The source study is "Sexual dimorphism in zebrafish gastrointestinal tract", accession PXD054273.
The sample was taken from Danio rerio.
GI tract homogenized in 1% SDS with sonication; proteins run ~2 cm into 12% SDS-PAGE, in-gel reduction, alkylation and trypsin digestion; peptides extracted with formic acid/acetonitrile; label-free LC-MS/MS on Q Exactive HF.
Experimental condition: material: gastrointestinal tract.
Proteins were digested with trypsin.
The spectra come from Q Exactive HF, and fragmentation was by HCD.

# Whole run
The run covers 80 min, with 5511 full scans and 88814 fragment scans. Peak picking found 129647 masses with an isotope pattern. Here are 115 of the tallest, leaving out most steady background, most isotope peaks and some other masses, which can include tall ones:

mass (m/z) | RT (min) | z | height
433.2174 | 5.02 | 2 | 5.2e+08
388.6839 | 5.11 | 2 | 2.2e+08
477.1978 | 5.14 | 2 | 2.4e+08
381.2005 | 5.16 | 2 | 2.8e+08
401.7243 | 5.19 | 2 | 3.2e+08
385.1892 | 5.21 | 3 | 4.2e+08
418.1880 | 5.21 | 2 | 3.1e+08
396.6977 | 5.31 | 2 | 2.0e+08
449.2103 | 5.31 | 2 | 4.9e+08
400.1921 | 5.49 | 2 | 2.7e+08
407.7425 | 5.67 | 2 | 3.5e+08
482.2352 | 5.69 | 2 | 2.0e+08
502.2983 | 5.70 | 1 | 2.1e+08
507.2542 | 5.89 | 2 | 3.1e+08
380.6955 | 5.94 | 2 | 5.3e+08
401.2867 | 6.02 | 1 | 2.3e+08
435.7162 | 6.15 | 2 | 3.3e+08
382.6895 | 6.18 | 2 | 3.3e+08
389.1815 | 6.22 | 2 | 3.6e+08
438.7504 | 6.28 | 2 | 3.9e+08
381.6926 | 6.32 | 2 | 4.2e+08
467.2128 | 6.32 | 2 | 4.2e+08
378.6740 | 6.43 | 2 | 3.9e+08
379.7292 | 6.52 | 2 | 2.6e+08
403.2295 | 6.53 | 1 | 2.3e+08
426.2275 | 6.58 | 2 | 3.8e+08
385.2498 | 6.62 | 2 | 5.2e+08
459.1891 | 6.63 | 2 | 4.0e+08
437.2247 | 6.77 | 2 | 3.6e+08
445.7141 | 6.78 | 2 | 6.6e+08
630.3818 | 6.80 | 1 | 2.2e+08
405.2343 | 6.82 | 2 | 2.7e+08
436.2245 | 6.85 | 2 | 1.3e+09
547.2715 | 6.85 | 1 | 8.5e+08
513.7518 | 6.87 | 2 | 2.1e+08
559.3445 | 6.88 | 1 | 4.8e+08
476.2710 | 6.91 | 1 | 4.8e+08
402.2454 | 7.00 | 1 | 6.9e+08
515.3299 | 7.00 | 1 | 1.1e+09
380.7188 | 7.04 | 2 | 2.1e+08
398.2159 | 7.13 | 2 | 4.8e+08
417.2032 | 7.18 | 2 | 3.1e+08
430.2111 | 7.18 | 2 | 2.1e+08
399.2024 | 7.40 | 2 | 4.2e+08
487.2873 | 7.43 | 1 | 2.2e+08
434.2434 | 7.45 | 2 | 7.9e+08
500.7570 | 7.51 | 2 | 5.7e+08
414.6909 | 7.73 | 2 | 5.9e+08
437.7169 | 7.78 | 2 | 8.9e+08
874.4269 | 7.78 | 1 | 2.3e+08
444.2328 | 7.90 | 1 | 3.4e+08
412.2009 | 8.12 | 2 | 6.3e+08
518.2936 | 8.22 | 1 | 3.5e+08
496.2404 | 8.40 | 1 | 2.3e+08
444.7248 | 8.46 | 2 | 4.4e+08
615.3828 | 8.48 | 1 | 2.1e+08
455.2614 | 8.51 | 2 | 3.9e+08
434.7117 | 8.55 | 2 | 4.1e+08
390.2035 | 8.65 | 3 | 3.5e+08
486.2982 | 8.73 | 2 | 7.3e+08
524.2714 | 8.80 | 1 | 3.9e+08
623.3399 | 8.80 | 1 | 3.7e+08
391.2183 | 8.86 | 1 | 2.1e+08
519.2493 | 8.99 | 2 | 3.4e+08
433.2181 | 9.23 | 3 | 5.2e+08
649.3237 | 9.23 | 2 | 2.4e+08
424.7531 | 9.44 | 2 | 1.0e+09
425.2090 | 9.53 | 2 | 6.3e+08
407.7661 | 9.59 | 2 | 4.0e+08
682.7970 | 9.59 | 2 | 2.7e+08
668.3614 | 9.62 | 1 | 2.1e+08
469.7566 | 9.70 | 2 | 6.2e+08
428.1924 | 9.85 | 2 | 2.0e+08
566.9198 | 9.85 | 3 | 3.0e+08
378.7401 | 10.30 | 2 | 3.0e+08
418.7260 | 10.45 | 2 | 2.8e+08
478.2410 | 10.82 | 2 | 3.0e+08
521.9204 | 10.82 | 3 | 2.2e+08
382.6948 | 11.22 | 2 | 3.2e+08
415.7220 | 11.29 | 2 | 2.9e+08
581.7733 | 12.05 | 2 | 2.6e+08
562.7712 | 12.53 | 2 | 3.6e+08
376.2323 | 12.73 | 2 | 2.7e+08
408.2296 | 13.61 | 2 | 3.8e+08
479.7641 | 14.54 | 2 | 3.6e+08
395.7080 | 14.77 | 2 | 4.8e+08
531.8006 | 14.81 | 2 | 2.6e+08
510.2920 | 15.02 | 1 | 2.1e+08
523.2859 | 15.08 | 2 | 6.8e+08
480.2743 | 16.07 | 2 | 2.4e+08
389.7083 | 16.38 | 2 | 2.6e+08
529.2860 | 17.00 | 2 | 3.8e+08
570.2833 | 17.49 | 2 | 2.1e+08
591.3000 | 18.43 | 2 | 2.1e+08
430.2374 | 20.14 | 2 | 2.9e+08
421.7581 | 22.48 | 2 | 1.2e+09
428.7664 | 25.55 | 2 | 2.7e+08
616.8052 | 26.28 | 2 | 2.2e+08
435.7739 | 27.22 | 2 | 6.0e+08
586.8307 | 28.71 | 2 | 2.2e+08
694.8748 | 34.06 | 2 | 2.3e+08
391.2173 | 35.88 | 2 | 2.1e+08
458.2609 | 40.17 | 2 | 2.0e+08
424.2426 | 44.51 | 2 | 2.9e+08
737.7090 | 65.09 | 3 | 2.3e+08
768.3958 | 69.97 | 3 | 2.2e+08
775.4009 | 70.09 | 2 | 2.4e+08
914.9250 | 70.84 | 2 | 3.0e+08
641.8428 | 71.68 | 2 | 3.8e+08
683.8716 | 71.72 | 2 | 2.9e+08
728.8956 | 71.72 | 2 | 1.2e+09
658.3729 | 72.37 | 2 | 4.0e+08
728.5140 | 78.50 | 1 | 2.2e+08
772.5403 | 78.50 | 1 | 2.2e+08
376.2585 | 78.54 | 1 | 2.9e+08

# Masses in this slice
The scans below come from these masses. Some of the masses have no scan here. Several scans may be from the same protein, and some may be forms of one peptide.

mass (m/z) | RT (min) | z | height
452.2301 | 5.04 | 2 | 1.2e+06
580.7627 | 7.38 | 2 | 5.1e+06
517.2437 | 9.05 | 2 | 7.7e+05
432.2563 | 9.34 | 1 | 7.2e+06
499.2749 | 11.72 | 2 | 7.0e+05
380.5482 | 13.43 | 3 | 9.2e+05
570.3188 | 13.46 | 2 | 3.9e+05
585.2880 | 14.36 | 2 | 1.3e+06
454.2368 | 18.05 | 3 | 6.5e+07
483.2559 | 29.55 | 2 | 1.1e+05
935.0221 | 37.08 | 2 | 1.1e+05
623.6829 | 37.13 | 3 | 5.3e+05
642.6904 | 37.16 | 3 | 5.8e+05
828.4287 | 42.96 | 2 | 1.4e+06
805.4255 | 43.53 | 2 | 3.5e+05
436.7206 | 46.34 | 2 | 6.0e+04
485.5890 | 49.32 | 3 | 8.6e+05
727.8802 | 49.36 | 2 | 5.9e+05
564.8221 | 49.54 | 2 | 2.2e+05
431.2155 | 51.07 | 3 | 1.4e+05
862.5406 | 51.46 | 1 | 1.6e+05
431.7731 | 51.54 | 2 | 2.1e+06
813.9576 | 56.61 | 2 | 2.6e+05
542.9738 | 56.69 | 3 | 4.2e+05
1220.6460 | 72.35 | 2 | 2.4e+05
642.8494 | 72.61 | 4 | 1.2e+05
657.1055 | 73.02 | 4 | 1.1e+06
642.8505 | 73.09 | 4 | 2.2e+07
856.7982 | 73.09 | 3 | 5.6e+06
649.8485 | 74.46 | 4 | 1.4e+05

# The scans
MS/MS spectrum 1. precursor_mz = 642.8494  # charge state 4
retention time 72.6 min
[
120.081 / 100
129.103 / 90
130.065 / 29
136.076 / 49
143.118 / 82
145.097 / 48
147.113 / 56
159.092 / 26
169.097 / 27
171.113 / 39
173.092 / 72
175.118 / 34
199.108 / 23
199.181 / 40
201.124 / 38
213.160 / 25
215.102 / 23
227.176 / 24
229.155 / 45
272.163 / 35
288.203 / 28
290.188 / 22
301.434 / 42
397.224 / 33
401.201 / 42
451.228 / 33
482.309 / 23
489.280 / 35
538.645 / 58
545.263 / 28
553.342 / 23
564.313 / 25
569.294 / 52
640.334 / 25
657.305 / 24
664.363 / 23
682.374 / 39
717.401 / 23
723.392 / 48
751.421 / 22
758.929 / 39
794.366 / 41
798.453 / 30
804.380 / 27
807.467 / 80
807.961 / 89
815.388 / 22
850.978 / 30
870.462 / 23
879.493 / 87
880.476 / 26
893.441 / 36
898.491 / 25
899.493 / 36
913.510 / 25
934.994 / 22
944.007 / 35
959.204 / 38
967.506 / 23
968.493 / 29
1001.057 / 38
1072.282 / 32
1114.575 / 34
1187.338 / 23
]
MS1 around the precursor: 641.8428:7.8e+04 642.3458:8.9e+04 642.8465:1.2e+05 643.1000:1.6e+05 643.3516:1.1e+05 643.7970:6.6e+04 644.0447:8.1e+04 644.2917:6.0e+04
Ions assigned: 147.11 = y1+ +K, 758.93 = y14++, 807.47 = y15++ +P, 538.65 = y15+++, 850.98 = y16++ +S, 879.49 = y17++ +G, 944.01 = y18++ +E, 723.39 = y21+++ +PAL, 173.09 = b2+ +TA, 272.16 = b3+ +V, 401.20 = b4+ +E, 569.29 = b6+ +PA, 682.37 = b7+ +L, 129.10 = y1-H2O+, 798.45 = y15-H2O++, 934.99 = y18-H2O++, 664.36 = b7-H2O+, 145.10 = a2+
Leading candidate: TAVEPALEGSPTAGSLKDVVEELKK
Certainty: 90%
Source protein: Apolipoprotein A-II (apoa2, B3DFP9)

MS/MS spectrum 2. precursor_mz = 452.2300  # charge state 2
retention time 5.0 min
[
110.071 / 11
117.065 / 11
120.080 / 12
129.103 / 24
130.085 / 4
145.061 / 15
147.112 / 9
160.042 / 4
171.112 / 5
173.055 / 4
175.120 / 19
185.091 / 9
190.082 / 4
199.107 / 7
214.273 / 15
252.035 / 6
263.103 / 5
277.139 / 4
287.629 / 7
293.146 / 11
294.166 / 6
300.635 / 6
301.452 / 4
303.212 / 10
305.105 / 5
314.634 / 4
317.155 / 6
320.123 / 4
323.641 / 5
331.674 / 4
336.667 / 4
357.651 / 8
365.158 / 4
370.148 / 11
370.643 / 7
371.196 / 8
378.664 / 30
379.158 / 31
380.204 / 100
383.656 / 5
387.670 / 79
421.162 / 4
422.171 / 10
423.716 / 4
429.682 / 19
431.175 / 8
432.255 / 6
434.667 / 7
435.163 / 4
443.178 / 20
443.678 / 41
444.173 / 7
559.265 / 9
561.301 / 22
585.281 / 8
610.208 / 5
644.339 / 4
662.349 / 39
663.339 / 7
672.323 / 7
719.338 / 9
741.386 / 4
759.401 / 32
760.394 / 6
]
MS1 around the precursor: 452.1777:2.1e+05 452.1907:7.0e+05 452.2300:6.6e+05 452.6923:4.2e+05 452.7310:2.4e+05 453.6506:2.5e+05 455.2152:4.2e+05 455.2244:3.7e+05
Ions assigned: 175.12 = y1+ +R, 303.21 = y2+ +K, 432.26 = y3+ +E, 561.30 = y4+ +E, 662.35 = y5+ +T, 331.67 = y5++, 759.40 = y6+ +P, 380.20 = y6++, 423.72 = y7++ +S, 145.06 = b2+ +GS, 644.34 = y5-H2O+, 741.39 = y6-H2O+, 371.20 = y6-H2O++, 117.07 = a2+
Leading candidate: GSPTEEKR
Certainty: 99%
Source protein: Uncharacterized protein LOC569993 (zgc:162944, B0UYN4)

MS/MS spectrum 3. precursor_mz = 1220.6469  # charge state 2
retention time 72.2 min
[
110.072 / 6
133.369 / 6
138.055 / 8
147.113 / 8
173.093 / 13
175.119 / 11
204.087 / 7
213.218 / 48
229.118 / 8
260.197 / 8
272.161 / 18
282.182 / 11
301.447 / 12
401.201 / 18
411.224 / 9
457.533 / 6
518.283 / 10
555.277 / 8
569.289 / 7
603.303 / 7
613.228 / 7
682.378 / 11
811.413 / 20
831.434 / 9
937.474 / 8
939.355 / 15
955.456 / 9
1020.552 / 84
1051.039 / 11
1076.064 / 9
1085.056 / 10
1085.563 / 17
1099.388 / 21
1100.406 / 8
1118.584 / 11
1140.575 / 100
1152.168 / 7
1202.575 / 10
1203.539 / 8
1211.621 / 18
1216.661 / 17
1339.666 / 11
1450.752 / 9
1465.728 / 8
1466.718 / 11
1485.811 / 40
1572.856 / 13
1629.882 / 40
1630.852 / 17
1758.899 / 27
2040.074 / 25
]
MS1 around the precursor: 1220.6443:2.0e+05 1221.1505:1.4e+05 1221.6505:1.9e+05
Against scan 1, this peptide measures about 128.09 Da lighter. The peaks in common include that scan's b2+, b3+, b4+, b6+, b7+ and y1+.
Ions assigned: 147.11 = y1+ +K, 260.20 = y2+ +L, 518.28 = y4+ +EE, 831.43 = y7+ +DVV, 1216.66 = y11+, 1485.81 = y14+ +PTA, 1572.86 = y15+ +S, 1629.88 = y16+ +G, 1758.90 = y17+ +E, 2040.07 = y20+ +PAL, 1020.55 = y20++, 1085.06 = y21++ +E, 173.09 = b2+ +TA, 272.16 = b3+ +V, 401.20 = b4+ +E, 569.29 = b6+ +PA, 682.38 = b7+ +L, 811.41 = b8+ +E, 955.46 = b10+ +GS, 1076.06 = y21-H2O++, 937.47 = b10-H2O+, 1211.62 = precursor-H2O++, 229.12 = int(VE), 282.18 = int(PAL), 411.22 = int(EPAL), 555.28 = int(PALEGS), 1085.56 = y21++ isotope
Leading candidate: TAVEPALEGSPTAGSLKDVVEELK
Certainty: 99%
Source protein: Apolipoprotein A-II (apoa2, B3DFP9)

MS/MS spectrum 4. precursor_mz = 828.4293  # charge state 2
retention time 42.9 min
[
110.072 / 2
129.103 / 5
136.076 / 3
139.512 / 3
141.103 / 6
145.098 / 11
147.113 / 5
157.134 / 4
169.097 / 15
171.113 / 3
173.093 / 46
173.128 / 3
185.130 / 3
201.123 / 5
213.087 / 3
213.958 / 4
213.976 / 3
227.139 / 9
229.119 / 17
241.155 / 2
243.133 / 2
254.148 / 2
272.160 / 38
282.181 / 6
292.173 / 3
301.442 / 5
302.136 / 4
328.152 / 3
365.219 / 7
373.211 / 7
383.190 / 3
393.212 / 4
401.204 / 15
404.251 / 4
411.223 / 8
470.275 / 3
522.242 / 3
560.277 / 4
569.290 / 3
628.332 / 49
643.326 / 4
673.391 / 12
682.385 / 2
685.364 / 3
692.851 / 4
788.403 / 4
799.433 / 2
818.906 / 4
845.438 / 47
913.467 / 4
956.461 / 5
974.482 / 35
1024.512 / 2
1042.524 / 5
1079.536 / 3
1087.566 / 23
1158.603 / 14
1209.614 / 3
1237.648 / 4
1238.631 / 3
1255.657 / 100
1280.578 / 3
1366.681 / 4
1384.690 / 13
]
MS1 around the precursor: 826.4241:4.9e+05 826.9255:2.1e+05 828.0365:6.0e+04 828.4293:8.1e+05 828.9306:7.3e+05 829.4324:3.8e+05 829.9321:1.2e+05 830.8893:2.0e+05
Against scan 3, the neutral mass is about 784.44 Da lighter. Recurring here: scan 3's b2+, b3+, b4+, b6+, b7+ and y1+. Shifted by that mass, divided by the ion's charge: scan 3's y16+ to 845.44 (y9+ here), y17+ to 974.48 (y10+ here), y20+ to 1255.66 (y13+ here), y20++ to 628.33 (y13++ here), y21++ to 692.85 (y14++ here).
Ions assigned: 147.11 = y1+ +K, 404.25 = y4+ +GSL, 673.39 = y7+ +PTA, 845.44 = y9+ +GS[Formyl], 974.48 = y10+ +E, 1087.57 = y11+ +L, 1158.60 = y12+ +A, 1255.66 = y13+ +P, 628.33 = y13++, 1384.69 = y14+ +E, 692.85 = y14++, 173.09 = b2+ +TA, 272.16 = b3+ +V, 401.20 = b4+ +E, 569.29 = b6+ +PA, 682.39 = b7+ +L, 129.10 = y1-H2O+, 1237.65 = y13-H2O+, 1238.63 = y13-NH3+, 1366.68 = y14-H2O+, 254.15 = b3-H2O+, 383.19 = b4-H2O+, 145.10 = a2+, 373.21 = a4+, 141.10 = int(PA-CO), 157.13 = int(AL-CO), 169.10 = int(PA), 171.11 = int(AV), 173.13 = int(SL-CO), 185.13 = int(AL), 201.12 = int(SL), 213.09 = int(S[Formyl]P), 229.12 = int(VE), 243.13 = int(LE), 282.18 = int(PAL), 411.22 = int(EPAL)
Leading candidate: TAVEPALEGS[Formyl]PTAGSLK
Certainty: 90%
Source protein: Apolipoprotein A-II (apoa2, B3DFP9)

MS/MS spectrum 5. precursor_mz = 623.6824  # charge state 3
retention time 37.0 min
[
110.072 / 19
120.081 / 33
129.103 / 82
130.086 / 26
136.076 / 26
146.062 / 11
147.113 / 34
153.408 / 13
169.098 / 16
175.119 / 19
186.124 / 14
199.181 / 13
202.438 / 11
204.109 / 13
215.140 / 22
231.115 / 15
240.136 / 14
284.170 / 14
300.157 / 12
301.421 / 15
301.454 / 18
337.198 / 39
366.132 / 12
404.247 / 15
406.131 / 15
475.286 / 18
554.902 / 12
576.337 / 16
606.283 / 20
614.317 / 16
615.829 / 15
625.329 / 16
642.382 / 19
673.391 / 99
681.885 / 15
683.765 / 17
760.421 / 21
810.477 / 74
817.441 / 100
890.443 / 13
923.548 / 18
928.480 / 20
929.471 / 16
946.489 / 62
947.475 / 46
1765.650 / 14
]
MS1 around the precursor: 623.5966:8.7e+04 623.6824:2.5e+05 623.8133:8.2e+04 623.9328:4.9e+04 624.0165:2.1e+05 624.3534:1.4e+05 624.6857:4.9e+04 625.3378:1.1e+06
Against scan 4, the neutral mass is about 213.18 Da heavier. Shared peaks include that scan's y1+, y4+ and y7+.
Ions assigned: 147.11 = y1+ +K, 404.25 = y4+ +GSL, 475.29 = y5+ +A, 576.34 = y6+ +T, 673.39 = y7+ +P, 337.20 = y7++, 760.42 = y8+ +S, 817.44 = y9+ +G, 946.49 = y10+ +E, 642.38 = b6+, 810.48 = b8+ +PA, 923.55 = b9+ +L, 129.10 = y1-H2O+, 130.09 = y1-NH3+, 928.48 = y10-H2O+, 929.47 = y10-NH3+, 169.10 = int(PA), 300.16 = int(AVE)
Leading candidate: IKTAVEPALEGSPTAGSLK
Certainty: 99%
Source protein: Apolipoprotein A-II (apoa2, B3DFP9)

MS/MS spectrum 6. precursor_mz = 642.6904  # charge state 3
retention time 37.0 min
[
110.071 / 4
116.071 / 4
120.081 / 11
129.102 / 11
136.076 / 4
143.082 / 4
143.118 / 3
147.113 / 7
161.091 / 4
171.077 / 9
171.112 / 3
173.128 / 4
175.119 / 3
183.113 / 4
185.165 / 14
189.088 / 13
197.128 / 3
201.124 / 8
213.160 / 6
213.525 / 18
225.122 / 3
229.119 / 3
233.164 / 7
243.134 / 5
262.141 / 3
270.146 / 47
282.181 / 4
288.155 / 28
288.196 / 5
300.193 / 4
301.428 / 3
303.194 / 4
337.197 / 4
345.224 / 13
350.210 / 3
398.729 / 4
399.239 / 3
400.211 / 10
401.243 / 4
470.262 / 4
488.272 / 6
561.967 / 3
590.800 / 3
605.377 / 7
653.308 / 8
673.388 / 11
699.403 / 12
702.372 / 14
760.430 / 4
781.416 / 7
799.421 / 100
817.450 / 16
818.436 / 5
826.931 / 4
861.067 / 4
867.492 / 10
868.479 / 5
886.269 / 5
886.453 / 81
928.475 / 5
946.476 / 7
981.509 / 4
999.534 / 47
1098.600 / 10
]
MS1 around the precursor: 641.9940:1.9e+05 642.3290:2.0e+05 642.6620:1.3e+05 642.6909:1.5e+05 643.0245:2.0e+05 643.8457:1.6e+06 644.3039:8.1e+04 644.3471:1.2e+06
Against scan 5, this peptide measures about 57.02 Da heavier. The peaks in common include scan 5's y1+, y7+, y7++, y8+, y9+ and y10+. Shifted by that mass: that scan's b6+ to 699.40, b8+ to 867.49.
Ions assigned: 147.11 = y1+ +K, 673.39 = y7+, 337.20 = y7++, 760.43 = y8+ +S, 817.45 = y9+ +G, 946.48 = y10+ +E, 171.11 = b1+ +[Carbamidomethyl]-I, 699.40 = b6+, 350.21 = b6++, 398.73 = b7++ +P, 867.49 = b8+ +A, 129.10 = y1-H2O+, 799.42 = y9-H2O+, 400.21 = y9-H2O++, 928.48 = y10-H2O+, 282.18 = b2-NH3+, 781.42 = b16-H2O++, 143.12 = a1+, 270.15 = int(PTA)
Leading candidate: [Carbamidomethyl]-IKTAVEPALEGSPTAGSLK
Certainty: 65%
Close rivals: IK[Carbamidomethyl]TAVEPALEGSPTAGSLK (20%); other (15%)
Source protein: Apolipoprotein A-II (apoa2, B3DFP9)

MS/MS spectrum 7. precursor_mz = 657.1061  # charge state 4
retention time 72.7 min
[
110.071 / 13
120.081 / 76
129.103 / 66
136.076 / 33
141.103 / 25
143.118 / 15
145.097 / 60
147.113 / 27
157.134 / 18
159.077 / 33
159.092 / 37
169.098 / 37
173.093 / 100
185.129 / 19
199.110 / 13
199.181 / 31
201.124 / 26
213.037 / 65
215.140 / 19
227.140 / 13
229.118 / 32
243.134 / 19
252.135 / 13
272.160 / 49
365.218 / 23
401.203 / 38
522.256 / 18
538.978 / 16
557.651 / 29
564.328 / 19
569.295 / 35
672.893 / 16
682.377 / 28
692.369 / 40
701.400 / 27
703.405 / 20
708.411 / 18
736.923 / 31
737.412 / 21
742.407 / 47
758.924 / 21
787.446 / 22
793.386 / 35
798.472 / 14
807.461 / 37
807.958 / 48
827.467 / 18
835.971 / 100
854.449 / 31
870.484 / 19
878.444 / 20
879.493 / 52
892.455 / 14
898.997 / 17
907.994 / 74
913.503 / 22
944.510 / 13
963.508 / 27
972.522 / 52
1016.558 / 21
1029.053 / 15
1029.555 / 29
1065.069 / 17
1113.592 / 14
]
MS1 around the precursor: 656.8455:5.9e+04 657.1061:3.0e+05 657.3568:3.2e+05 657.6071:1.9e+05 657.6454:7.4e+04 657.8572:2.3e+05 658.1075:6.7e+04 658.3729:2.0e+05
Ions assigned: 147.11 = y1+ +K, 703.41 = y5+, 1016.56 = y8+ +DVV, 672.89 = y11++ +SLK, 701.40 = y12++ +G, 736.92 = y13++ +A, 787.45 = y14++ +T, 835.97 = y15++ +P, 557.65 = y15+++, 879.49 = y16++ +S, 907.99 = y17++ +G, 972.52 = y18++ +E, 1029.05 = y19++ +L, 742.41 = y21+++ +PA, 173.09 = b2+ +TA, 272.16 = b3+ +V, 401.20 = b4+ +E, 569.30 = b6+ +PA, 682.38 = b7+ +L, 129.10 = y1-H2O+, 564.33 = y9-NH3++, 827.47 = y15-NH3++, 870.48 = y16-H2O++, 899.00 = y17-H2O++, 963.51 = y18-H2O++, 145.10 = a2+, 141.10 = int(PA-CO), 157.13 = int(AL-CO), 169.10 = int(PA), 185.13 = int(AL), 199.11 = int(PT), 201.12 = int(SL), 215.14 = int(LE-CO), 229.12 = int(VE), 243.13 = int(LE), 1029.56 = y19++ isotope
Leading candidate: TAVEPALEGSPTAGSLKDVVEELK[Carbamidomethyl]K
Certainty: 25%
Close rivals: TAVEPALEGSPTAGSLKDVVEE[Carbamidomethyl]LKK (20%); TAVEPALEGSPTAGSLKDVVE[Carbamidomethyl]ELKK (20%); other (35%)
Source protein: Apolipoprotein A-II (apoa2, B3DFP9), if the peptide is right

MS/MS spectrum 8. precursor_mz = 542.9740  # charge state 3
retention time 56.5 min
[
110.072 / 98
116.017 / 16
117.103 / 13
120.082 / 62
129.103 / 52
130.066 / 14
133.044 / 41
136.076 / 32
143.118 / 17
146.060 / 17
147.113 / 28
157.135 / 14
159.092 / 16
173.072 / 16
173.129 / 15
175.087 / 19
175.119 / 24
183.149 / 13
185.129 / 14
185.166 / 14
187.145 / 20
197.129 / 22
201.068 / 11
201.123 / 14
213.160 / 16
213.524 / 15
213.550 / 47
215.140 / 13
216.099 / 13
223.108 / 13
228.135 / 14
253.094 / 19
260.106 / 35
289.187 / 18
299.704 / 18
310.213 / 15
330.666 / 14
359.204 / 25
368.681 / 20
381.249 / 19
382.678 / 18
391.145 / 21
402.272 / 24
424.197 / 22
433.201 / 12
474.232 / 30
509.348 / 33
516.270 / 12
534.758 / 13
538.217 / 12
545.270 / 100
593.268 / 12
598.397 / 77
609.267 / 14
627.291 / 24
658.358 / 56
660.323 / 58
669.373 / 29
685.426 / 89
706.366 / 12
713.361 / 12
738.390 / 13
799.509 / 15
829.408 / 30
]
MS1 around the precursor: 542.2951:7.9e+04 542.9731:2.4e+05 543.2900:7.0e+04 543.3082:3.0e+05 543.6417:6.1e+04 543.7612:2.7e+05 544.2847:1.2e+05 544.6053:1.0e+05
Ions assigned: 147.11 = y1+ +K, 289.19 = y3+ +AA, 402.27 = y4+ +L, 598.40 = y6+ +PV, 299.70 = y6++, 685.43 = y7+ +S, 509.35 = b5+, 669.37 = b6+ +C[Carbamidomethyl], 829.41 = b7+ +C[Carbamidomethyl], 129.10 = y1-H2O+, 201.12 = y2-NH3+, 310.21 = int(PVL), 381.25 = int(PIGL), 133.04 = imm. C(cam)
Leading candidate: KPIGLC[Carbamidomethyl]C[Carbamidomethyl]ISPVLAAK
Certainty: 99%
Source protein: Uncharacterized protein LOC569993 (zgc:162944, B0UYN4)

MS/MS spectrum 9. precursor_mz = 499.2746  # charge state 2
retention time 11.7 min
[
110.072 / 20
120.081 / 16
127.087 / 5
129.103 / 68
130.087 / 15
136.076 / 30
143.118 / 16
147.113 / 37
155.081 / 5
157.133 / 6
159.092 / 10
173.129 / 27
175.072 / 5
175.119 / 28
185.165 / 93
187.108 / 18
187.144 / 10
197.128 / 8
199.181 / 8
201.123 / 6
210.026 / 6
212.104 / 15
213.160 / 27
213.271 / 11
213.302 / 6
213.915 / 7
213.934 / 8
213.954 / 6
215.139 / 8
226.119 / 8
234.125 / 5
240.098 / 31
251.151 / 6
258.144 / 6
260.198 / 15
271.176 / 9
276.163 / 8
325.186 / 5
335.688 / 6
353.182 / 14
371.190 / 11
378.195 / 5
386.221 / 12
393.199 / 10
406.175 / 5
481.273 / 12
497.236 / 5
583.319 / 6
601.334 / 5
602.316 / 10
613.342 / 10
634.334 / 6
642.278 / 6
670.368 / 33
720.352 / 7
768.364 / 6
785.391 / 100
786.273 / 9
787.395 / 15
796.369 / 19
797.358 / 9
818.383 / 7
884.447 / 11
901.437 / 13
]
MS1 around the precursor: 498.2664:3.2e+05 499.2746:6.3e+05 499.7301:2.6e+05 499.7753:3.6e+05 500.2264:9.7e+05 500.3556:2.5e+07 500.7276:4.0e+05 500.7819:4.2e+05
Ions assigned: 175.12 = y1+ +R, 613.34 = y5+, 670.37 = y6+ +G, 335.69 = y6++, 785.39 = y7+ +D, 393.20 = y7++, 213.16 = b2+ +LV, 768.36 = y7-NH3+, 185.17 = a2+, 258.14 = int(GLS), 110.07 = imm. H
Leading candidate: LVDGLSHTR
Certainty: 99%
Source protein: Myb-binding protein 1A-like protein (mybbp1a, Q6DRL5)

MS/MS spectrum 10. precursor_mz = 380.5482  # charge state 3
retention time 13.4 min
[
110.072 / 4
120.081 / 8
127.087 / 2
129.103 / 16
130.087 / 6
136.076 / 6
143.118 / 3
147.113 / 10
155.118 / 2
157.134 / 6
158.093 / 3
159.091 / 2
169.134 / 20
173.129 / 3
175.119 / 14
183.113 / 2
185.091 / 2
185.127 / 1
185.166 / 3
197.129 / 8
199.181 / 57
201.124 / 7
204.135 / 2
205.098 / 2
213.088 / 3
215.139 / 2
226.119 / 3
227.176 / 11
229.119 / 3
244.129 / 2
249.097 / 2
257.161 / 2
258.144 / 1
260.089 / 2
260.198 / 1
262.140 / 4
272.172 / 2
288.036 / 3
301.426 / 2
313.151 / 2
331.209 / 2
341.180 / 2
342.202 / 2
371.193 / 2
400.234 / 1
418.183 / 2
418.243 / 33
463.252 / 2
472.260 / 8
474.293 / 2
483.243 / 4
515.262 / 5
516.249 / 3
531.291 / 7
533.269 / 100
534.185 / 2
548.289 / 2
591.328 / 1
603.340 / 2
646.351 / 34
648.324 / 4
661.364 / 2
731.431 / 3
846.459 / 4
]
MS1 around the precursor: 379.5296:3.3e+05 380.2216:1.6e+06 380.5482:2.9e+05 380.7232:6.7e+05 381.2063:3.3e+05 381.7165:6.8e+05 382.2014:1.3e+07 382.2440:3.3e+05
Ions assigned: 147.11 = y1+ +K, 262.14 = y2+ +D, 474.29 = y4+ +LV, 603.34 = y5+ +E, 731.43 = y6+ +K, 846.46 = y7+ +D, 472.26 = y8++ +P, 197.13 = b2+ +PV, 129.10 = y1-H2O+, 130.09 = y1-NH3+, 244.13 = y2-H2O+, 463.25 = y8-H2O++, 169.13 = a2+
Leading candidate: PVPDKELVDK
Certainty: 98%
Source protein: Apolipoprotein A-II (apoa2, B3DFP9)

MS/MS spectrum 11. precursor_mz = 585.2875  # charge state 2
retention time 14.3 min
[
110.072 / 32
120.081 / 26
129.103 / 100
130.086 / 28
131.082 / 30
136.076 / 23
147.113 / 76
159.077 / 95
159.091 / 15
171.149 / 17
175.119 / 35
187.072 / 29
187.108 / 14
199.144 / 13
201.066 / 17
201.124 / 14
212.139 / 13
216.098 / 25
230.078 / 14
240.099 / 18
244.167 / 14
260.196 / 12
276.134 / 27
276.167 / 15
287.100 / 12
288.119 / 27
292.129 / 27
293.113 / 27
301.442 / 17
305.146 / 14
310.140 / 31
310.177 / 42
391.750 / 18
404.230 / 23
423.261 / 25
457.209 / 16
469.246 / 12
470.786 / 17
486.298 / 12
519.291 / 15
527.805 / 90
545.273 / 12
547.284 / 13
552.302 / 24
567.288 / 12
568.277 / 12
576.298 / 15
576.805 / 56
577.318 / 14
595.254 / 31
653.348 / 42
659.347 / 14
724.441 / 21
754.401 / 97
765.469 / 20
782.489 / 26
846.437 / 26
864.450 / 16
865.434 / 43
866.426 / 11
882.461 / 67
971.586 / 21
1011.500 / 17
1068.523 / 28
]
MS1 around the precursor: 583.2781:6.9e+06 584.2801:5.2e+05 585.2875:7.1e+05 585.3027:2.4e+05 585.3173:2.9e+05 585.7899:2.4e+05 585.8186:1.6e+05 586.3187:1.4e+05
Ions assigned: 147.11 = y1+ +K, 310.18 = y2+ +Y, 423.26 = y3+ +L, 552.30 = y4+ +E, 653.35 = y5+ +T, 754.40 = y6+ +T, 882.46 = y7+ +Q, 1011.50 = y8+ +E, 1068.52 = y9+ +G, 159.08 = b2+ +TG, 288.12 = b3+ +E, 129.10 = y1-H2O+, 130.09 = y1-NH3+, 864.45 = y7-H2O+, 865.43 = y7-NH3+, 131.08 = a2+, 136.08 = imm. Y
Leading candidate: TGEQTTELYK
Certainty: 99%
Source protein: Myb-binding protein 1A-like protein (mybbp1a, Q6DRL5)

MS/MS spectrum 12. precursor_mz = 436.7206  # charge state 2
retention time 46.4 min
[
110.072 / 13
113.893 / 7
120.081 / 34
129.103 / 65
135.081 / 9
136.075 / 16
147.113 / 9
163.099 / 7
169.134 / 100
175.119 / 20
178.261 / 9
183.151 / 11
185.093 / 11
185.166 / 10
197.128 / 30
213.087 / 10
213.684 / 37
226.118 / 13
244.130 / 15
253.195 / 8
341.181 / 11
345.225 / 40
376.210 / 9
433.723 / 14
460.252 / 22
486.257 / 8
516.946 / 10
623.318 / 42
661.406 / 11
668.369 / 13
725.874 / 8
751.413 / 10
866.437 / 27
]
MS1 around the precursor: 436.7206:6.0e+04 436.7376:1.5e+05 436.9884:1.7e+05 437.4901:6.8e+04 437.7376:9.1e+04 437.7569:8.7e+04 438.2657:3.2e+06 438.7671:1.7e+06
Ions assigned: nothing assigned
Leading candidate: unidentified

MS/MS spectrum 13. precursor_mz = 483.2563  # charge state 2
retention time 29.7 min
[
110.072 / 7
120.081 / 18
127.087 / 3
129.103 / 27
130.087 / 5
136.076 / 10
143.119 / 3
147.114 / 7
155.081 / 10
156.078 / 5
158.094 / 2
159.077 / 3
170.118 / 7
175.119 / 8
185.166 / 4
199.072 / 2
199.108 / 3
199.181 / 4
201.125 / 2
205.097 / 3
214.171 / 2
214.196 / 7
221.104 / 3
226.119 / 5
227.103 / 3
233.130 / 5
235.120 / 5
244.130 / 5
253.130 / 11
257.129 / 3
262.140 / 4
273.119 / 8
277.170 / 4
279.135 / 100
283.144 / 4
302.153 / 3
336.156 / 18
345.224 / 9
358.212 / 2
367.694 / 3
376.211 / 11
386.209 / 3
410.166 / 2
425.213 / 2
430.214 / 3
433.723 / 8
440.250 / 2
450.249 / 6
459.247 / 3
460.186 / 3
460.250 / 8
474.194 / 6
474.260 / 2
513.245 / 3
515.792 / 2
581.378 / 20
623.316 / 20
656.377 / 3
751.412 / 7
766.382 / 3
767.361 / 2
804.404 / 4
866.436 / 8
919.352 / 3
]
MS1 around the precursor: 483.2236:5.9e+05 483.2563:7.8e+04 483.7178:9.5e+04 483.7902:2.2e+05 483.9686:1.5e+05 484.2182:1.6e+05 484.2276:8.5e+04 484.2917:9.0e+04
Ions assigned: 175.12 = y1+ +R, 345.22 = y3+ +GL, 460.25 = y4+ +D, 623.32 = y5+ +Y, 751.41 = y6+ +K, 376.21 = y6++, 866.44 = y7+ +D, 433.72 = y7++, 158.09 = y1-NH3+, 367.69 = y6-NH3++, 425.21 = y7-NH3++, 136.08 = imm. Y
Leading candidate: VDKYDGLR
Certainty: 99%
Source protein: Apolipoprotein A-II (apoa2, B3DFP9)

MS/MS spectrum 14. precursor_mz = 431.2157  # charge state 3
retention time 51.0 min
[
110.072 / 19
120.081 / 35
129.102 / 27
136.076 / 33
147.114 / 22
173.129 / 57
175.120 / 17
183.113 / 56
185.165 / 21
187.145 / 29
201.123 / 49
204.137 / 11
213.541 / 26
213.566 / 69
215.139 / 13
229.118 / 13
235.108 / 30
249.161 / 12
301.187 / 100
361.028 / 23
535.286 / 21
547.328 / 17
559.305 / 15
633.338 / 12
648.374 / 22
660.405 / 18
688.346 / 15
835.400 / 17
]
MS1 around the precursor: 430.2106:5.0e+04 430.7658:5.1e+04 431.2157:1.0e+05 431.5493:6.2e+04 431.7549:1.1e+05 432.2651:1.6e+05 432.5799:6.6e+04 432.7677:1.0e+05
Ions assigned: 147.11 = y1+ +K, 559.31 = y4+ +QFH, 688.35 = y5+ +E, 835.40 = y6+ +F, 229.12 = b2+ +EV, 129.10 = y1-H2O+, 201.12 = a2+, 110.07 = imm. H, 120.08 = imm. F
Leading candidate: EVLDFEQFHK
Certainty: 90%
Source protein: 1-phosphatidylinositol 4,5-bisphosphate phosphodiesterase gamma (meak7, Q1LWV8)

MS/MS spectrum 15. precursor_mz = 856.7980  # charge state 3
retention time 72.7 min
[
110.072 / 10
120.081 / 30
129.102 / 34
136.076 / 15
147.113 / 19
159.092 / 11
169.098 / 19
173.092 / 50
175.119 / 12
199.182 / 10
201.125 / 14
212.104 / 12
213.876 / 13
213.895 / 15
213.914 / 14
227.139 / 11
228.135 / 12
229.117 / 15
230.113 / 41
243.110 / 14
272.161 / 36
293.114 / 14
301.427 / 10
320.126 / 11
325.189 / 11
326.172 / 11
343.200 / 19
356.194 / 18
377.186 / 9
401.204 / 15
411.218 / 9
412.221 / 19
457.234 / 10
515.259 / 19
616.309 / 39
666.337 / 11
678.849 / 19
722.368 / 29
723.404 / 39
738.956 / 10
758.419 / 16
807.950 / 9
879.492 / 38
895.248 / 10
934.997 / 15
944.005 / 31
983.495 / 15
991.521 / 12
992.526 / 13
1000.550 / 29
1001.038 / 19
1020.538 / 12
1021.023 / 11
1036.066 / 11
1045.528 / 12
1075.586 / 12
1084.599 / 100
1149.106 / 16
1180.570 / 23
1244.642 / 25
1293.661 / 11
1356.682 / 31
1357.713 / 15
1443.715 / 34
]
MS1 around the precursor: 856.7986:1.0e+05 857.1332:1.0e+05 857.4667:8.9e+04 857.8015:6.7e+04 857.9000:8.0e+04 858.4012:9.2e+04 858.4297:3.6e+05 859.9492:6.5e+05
Same neutral mass as scan 1, at another charge and at about the same time. The peaks in common include scan 1's b2+, b3+, b4+, y1+, y17++ and y18++.
Ions assigned: 147.11 = y1+ +K, 879.49 = y17++, 944.01 = y18++ +E, 1000.55 = y19++ +L, 1036.07 = y20++ +A, 1084.60 = y21++ +P, 1149.11 = y22++ +E, 173.09 = b2+ +TA, 272.16 = b3+ +V, 401.20 = b4+ +E, 129.10 = y1-H2O+, 935.00 = y18-H2O++, 1075.59 = y21-H2O++, 212.10 = int(TAG-H2O), 230.11 = int(TAG), 326.17 = int(VEP), 343.20 = int(KDV)
Leading candidate: TAVEPALEGSPTAGSLKDVVEELKK
Certainty: 90%
Source protein: Apolipoprotein A-II (apoa2, B3DFP9)

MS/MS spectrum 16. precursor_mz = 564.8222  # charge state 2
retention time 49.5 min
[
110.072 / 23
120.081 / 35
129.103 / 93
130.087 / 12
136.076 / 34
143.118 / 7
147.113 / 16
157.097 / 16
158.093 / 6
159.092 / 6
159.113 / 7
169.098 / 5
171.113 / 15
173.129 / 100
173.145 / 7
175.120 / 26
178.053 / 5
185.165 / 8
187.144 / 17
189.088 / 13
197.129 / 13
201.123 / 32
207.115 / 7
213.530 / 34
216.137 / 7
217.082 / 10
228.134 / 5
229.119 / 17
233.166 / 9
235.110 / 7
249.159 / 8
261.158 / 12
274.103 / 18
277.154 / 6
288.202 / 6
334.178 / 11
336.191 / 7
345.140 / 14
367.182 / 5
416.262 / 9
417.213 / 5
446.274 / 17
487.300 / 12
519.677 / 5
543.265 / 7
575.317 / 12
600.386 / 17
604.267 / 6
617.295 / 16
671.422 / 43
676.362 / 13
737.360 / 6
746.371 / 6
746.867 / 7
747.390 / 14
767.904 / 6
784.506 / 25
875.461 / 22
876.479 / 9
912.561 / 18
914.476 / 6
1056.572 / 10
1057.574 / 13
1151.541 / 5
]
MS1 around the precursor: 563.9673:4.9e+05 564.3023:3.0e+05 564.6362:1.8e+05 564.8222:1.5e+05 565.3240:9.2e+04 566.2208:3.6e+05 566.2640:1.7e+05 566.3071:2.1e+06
Ions assigned: 175.12 = y1+ +R, 288.20 = y2+ +L, 416.26 = y4+ +GA, 487.30 = y5+ +A, 600.39 = y6+ +I, 671.42 = y7+ +A, 784.51 = y8+ +I, 912.56 = y10+ +GA, 217.08 = b2+ +SE, 274.10 = b3+ +G, 345.14 = b4+ +A, 158.09 = y1-NH3+, 189.09 = a2+
Leading candidate: SEGAIAIAGALR
Certainty: 99%
Source protein: Ran GTPase-activating protein 1b isoform X1 (rangap1b, A0AC58GW48)

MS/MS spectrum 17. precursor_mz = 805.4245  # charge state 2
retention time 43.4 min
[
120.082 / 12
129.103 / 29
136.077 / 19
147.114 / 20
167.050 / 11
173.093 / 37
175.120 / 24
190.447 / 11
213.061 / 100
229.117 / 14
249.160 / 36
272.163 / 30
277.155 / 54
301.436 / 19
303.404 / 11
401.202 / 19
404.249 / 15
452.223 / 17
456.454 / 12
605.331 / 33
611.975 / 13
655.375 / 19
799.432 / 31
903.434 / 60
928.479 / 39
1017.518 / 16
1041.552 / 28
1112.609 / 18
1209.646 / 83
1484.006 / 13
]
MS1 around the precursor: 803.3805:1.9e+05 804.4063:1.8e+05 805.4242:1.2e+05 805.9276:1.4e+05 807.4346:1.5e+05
Against scan 4, the neutral mass is about 46.01 Da lighter. The peaks in common include that scan's b2+, b3+, b4+, y1+ and y4+. Shifted by that mass: that scan's y9+ to 799.43, y10+ to 928.48, y11+ to 1041.55, y12+ to 1112.61, y13+ to 1209.65.
Ions assigned: 147.11 = y1+ +K, 404.25 = y4+ +GSL, 655.38 = y7+ +PT[Dehydrated]A, 799.43 = y9+ +GS, 928.48 = y10+ +E, 1041.55 = y11+ +L, 1112.61 = y12+ +A, 1209.65 = y13+ +P, 605.33 = y13++, 173.09 = b2+ +TA, 272.16 = b3+ +V, 401.20 = b4+ +E, 129.10 = y1-H2O+, 229.12 = int(VE)
Leading candidate: TAVEPALEGSPT[Dehydrated]AGSLK
Certainty: 80%
Close rivals: other (20%)
Source protein: Apolipoprotein A-II (apoa2, B3DFP9), if the peptide is right

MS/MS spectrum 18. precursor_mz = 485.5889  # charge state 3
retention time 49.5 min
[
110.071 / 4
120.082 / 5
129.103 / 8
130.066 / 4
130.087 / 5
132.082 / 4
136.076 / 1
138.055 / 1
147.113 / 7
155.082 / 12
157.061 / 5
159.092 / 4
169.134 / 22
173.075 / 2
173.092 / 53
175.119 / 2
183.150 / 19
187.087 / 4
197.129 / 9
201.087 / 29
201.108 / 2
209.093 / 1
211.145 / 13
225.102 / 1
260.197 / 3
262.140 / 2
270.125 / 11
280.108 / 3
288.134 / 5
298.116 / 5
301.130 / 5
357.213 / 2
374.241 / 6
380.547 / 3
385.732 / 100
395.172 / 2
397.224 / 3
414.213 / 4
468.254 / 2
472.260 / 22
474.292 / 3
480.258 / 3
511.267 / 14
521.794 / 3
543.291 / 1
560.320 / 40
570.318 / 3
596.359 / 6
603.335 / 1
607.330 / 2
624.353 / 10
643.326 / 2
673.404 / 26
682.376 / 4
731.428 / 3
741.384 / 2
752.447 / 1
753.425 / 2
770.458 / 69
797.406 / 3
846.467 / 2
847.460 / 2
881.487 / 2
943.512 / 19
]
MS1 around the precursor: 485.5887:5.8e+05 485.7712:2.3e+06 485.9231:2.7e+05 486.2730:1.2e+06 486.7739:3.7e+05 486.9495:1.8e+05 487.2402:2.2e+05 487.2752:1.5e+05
Compared with scan 10, this peptide measures about 315.12 Da heavier. The peaks in common include scan 10's y1+, y2+, y4+, y5+, y6+, y7+ and y8++.
Ions assigned: 147.11 = y1+ +K, 262.14 = y2+ +D, 474.29 = y4+ +LV, 603.34 = y5+ +E, 731.43 = y6+ +K, 846.47 = y7+ +D, 943.51 = y8+ +P, 472.26 = y8++, 521.79 = y9++ +V, 570.32 = y10++ +P, 380.55 = y10+++, 129.10 = y1-H2O+, 130.09 = y1-NH3+, 357.21 = y6-H2O++, 298.12 = b2-H2O+, 395.17 = b3-H2O+, 288.13 = a2+, 159.09 = imm. W
Leading candidate: EWPVPDKELVDK
Certainty: 90%
Source protein: Apolipoprotein A-II (apoa2, B3DFP9)

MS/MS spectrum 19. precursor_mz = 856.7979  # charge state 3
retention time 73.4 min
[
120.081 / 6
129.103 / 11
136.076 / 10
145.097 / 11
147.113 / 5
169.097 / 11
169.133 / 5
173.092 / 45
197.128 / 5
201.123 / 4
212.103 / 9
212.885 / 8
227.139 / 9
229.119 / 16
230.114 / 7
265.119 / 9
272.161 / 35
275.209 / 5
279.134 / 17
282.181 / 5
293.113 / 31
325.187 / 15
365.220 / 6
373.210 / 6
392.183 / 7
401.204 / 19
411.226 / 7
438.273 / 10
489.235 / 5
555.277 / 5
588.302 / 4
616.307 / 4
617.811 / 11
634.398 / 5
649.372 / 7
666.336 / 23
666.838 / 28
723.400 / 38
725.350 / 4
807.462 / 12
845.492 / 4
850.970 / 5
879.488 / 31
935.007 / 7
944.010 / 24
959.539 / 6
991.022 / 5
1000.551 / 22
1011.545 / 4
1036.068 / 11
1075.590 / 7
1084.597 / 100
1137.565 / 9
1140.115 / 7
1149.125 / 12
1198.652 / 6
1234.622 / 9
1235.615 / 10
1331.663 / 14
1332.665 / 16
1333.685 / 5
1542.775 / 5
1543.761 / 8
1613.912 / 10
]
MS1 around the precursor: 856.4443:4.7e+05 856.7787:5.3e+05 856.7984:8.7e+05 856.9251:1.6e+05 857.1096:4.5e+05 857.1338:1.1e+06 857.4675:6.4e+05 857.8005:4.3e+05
Same precursor as scan 15. Shared peaks include that scan's b4+, y1+, y17++, y18++, y19++, y20++, y21++ and y22++.
Ions assigned: 147.11 = y1+ +K, 275.21 = y2+ +K, 959.54 = y8+, 1613.91 = y15+, 807.46 = y15++, 850.97 = y16++ +S, 879.49 = y17++ +G, 944.01 = y18++ +E, 1000.55 = y19++ +L, 1036.07 = y20++ +A, 1084.60 = y21++ +P, 1149.13 = y22++ +E, 1198.65 = y23++ +V, 173.09 = b2+ +TA, 272.16 = b3+ +V, 401.20 = b4+ +E, 129.10 = y1-H2O+, 935.01 = y18-H2O++, 1075.59 = y21-H2O++, 1140.12 = y22-H2O++, 145.10 = a2+, 373.21 = a4+, 169.10 = int(PA), 201.12 = int(SL), 212.10 = int(TAG-H2O), 229.12 = int(VE), 230.11 = int(TAG), 282.18 = int(PAL), 411.23 = int(EPAL), 555.28 = int(PALEGS)
Leading candidate: TAVEPALEGSPTAGSLKDVVEELKK
Certainty: 99%
Source protein: Apolipoprotein A-II (apoa2, B3DFP9)

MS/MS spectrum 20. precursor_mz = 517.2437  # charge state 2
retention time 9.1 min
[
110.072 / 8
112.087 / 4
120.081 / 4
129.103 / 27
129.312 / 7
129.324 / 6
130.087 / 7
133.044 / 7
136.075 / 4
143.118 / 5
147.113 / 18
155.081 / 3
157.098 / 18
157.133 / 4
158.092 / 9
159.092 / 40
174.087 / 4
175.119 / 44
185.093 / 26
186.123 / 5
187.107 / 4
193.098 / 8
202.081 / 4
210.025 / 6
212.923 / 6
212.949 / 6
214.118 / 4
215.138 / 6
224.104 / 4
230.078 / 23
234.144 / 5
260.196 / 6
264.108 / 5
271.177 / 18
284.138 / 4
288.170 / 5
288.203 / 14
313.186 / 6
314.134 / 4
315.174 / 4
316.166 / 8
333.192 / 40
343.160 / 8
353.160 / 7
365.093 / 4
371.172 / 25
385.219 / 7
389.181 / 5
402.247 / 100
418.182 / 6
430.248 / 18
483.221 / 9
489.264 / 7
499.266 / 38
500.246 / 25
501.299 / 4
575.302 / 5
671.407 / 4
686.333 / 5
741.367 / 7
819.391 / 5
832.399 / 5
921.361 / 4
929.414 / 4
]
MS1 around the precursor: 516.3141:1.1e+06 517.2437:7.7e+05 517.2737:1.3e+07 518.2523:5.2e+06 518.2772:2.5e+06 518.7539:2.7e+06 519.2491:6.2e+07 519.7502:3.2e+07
Ions assigned: 147.11 = y1+ +K, 260.20 = y2+ +L, 575.30 = y5+ +ADE, 832.40 = y7+ +EQ, 202.08 = b2+ +NS, 129.10 = y1-H2O+, 130.09 = y1-NH3+, 686.33 = y6-NH3+, 174.09 = a2+
Leading candidate: NSEQADELK
Certainty: 90%
Source protein: Myb-binding protein 1A-like protein (mybbp1a, Q6DRL5)

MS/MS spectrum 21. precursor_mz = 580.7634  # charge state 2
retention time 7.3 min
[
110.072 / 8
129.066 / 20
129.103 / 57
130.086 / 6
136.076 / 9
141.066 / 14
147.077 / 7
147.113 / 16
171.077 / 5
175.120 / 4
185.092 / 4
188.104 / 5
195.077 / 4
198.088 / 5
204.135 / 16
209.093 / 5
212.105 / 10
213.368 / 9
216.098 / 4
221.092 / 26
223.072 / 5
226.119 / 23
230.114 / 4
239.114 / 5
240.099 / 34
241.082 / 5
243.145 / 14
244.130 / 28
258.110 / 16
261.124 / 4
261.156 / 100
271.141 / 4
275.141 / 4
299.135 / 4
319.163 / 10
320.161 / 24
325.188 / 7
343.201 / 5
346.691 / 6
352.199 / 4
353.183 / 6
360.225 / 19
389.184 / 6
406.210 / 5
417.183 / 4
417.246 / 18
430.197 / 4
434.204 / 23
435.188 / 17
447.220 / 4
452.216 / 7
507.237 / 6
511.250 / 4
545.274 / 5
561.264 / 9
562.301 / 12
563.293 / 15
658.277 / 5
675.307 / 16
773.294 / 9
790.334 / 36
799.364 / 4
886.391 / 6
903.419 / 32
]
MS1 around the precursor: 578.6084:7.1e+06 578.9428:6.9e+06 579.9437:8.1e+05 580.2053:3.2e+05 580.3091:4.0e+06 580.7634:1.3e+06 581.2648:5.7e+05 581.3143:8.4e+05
Ions assigned: 147.11 = y1+ +K, 204.14 = y2+ +G, 319.16 = y3+ +D, 447.22 = y4+ +Q, 561.26 = y5+ +N, 675.31 = y6+ +N, 790.33 = y7+ +D, 903.42 = y8+ +L, 452.22 = y8++, 258.11 = b2+ +EQ, 129.10 = y1-H2O+, 130.09 = y1-NH3+, 430.20 = y4-NH3+, 658.28 = y6-NH3+, 886.39 = y8-NH3+, 507.24 = y9-H2O++, 240.10 = b2-H2O+, 241.08 = b2-NH3+, 353.18 = b3-H2O+, 230.11 = a2+, 343.20 = a3+
Leading candidate: EQLDNNQDGK
Certainty: 99%
Source protein: S100 calcium-binding protein U (s100u, A5WW31)

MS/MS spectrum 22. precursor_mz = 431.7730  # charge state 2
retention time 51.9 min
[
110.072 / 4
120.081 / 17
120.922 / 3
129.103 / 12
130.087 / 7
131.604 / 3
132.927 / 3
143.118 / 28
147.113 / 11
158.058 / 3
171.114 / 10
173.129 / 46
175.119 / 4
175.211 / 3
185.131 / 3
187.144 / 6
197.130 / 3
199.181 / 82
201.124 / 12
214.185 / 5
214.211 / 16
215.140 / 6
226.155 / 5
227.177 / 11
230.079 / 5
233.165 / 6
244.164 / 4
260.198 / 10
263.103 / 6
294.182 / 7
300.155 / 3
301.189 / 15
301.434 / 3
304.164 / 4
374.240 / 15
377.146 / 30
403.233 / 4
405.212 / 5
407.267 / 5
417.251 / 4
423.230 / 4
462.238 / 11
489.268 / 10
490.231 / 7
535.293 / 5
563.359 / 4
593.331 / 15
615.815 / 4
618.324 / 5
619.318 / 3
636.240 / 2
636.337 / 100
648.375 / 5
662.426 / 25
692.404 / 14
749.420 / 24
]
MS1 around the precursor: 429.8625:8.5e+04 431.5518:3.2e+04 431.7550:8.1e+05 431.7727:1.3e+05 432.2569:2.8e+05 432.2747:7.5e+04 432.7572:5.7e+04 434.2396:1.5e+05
Ions assigned: 147.11 = y1+ +K, 260.20 = y2+ +L, 407.27 = y3+ +F, 563.36 = y5+ +GV, 662.43 = y6+ +V, 201.12 = b2+ +TV, 129.10 = y1-H2O+, 130.09 = y1-NH3+, 173.13 = a2+, 304.16 = int(GVF), 403.23 = int(VGVF), 417.25 = int(GVFL), 120.08 = imm. F
Leading candidate: TVVGVFLK
Certainty: 95%
Source protein: S100 calcium-binding protein U (s100u, A5WW31)

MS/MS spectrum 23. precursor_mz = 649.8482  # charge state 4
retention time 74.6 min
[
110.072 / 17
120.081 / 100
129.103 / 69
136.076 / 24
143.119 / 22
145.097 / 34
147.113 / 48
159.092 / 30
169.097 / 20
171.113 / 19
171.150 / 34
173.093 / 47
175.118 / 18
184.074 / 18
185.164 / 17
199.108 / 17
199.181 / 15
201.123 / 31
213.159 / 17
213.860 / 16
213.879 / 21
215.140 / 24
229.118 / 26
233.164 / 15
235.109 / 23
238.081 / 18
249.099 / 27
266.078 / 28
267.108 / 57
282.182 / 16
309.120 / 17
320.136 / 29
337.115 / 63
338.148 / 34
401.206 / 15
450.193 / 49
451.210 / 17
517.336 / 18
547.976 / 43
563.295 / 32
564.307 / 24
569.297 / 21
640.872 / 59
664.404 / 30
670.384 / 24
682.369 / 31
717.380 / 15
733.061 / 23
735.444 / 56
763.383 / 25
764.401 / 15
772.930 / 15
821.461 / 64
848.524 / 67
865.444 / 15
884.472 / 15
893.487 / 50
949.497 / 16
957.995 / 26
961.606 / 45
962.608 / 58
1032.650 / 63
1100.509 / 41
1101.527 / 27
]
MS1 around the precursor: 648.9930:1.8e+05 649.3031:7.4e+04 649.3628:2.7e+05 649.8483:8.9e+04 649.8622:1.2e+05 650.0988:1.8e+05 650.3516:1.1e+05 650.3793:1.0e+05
Ions assigned: 147.11 = y1+ +K, 517.34 = y4+ +ELK, 772.93 = y14++, 821.46 = y15++ +P, 547.98 = y15+++, 893.49 = y17++ +GS, 173.09 = b2+ +TA, 401.21 = b4+ +VE, 569.30 = b6+ +PA, 129.10 = y1-H2O+, 884.47 = y17-H2O++, 949.50 = y18-NH3++, 145.10 = a2+, 282.18 = int(PAL)
Leading candidate: TAVEPALEGSPTAGS[Formyl]LKDVVEELKK
Certainty: 25%
Close rivals: TAVEPALEGSPT[Formyl]AGSLKDVVEELKK (5%); other (70%)
Source protein: Apolipoprotein A-II (apoa2, B3DFP9), if the peptide is right

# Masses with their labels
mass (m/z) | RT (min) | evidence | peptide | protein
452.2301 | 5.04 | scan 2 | GSPTEEKR | Uncharacterized protein LOC569993 (B0UYN4)
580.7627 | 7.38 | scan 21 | EQLDNNQDGK | s100u
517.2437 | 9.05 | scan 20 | NSEQADELK | mybbp1a
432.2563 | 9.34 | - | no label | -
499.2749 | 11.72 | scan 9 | LVDGLSHTR | mybbp1a
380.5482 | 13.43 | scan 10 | PVPDKELVDK | apoa2
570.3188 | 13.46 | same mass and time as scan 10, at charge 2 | PVPDKELVDK | apoa2
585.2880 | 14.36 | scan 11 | TGEQTTELYK | mybbp1a
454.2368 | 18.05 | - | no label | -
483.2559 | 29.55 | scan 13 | VDKYDGLR | apoa2
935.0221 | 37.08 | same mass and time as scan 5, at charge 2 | IKTAVEPALEGSPTAGSLK | apoa2
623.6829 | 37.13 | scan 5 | IKTAVEPALEGSPTAGSLK | apoa2
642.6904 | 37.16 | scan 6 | [Carbamidomethyl]-IKTAVEPALEGSPTAGSLK (site uncertain) | apoa2
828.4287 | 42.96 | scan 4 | TAVEPALEGS[Formyl]PTAGSLK | apoa2
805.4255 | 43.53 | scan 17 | TAVEPALEGSPT[Dehydrated]AGSLK (uncertain) | apoa2, if the peptide is right
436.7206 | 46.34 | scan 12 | no label | -
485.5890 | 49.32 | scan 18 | EWPVPDKELVDK | apoa2
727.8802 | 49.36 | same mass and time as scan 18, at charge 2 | EWPVPDKELVDK | apoa2
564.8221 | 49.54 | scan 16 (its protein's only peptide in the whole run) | SEGAIAIAGALR | rangap1b (rests on one peptide)
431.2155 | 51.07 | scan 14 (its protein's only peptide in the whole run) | EVLDFEQFHK | meak7 (rests on one peptide)
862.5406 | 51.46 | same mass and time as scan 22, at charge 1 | TVVGVFLK | s100u
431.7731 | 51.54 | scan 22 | TVVGVFLK | s100u
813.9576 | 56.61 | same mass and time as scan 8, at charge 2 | KPIGLC[Carbamidomethyl]C[Carbamidomethyl]ISPVLAAK | Uncharacterized protein LOC569993 (B0UYN4)
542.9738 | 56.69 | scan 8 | KPIGLC[Carbamidomethyl]C[Carbamidomethyl]ISPVLAAK | Uncharacterized protein LOC569993 (B0UYN4)
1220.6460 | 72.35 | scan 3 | TAVEPALEGSPTAGSLKDVVEELK | apoa2
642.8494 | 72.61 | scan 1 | TAVEPALEGSPTAGSLKDVVEELKK | apoa2
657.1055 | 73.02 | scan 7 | TAVEPALEGSPTAGSLKDVVEELK[Carbamidomethyl]K (only a guess) | apoa2, if the peptide is right
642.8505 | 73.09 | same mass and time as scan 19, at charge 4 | TAVEPALEGSPTAGSLKDVVEELKK | apoa2
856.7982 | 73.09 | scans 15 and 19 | TAVEPALEGSPTAGSLKDVVEELKK | apoa2
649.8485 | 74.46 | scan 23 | TAVEPALEGSPTAGS[Formyl]LKDVVEELKK (only a guess) | apoa2, if the peptide is right

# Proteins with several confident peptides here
- Scans 1, 3, 4, 5, 6, 10, 13, 15, 18 and 19: 7 peptides of Apolipoprotein A-II (apoa2, B3DFP9). These scans cover residues 21-37 and 51-77 of its 141 residues. Scans 7, 17 and 23 may belong here too.
- Scans 2 and 8: 2 peptides of Uncharacterized protein LOC569993 (zgc:162944, B0UYN4). These scans cover residues 55-62 and 130-144 of its 224 residues.
- Scans 9, 11 and 20: 3 peptides of Myb-binding protein 1A-like protein (mybbp1a, Q6DRL5). These scans cover residues 62-70, 76-84 and 1064-1073 of its 1269 residues.
- Scans 21 and 22: 2 peptides of S100 calcium-binding protein U (s100u, A5WW31). These scans cover residues 7-14 and 53-62 of its 240 residues.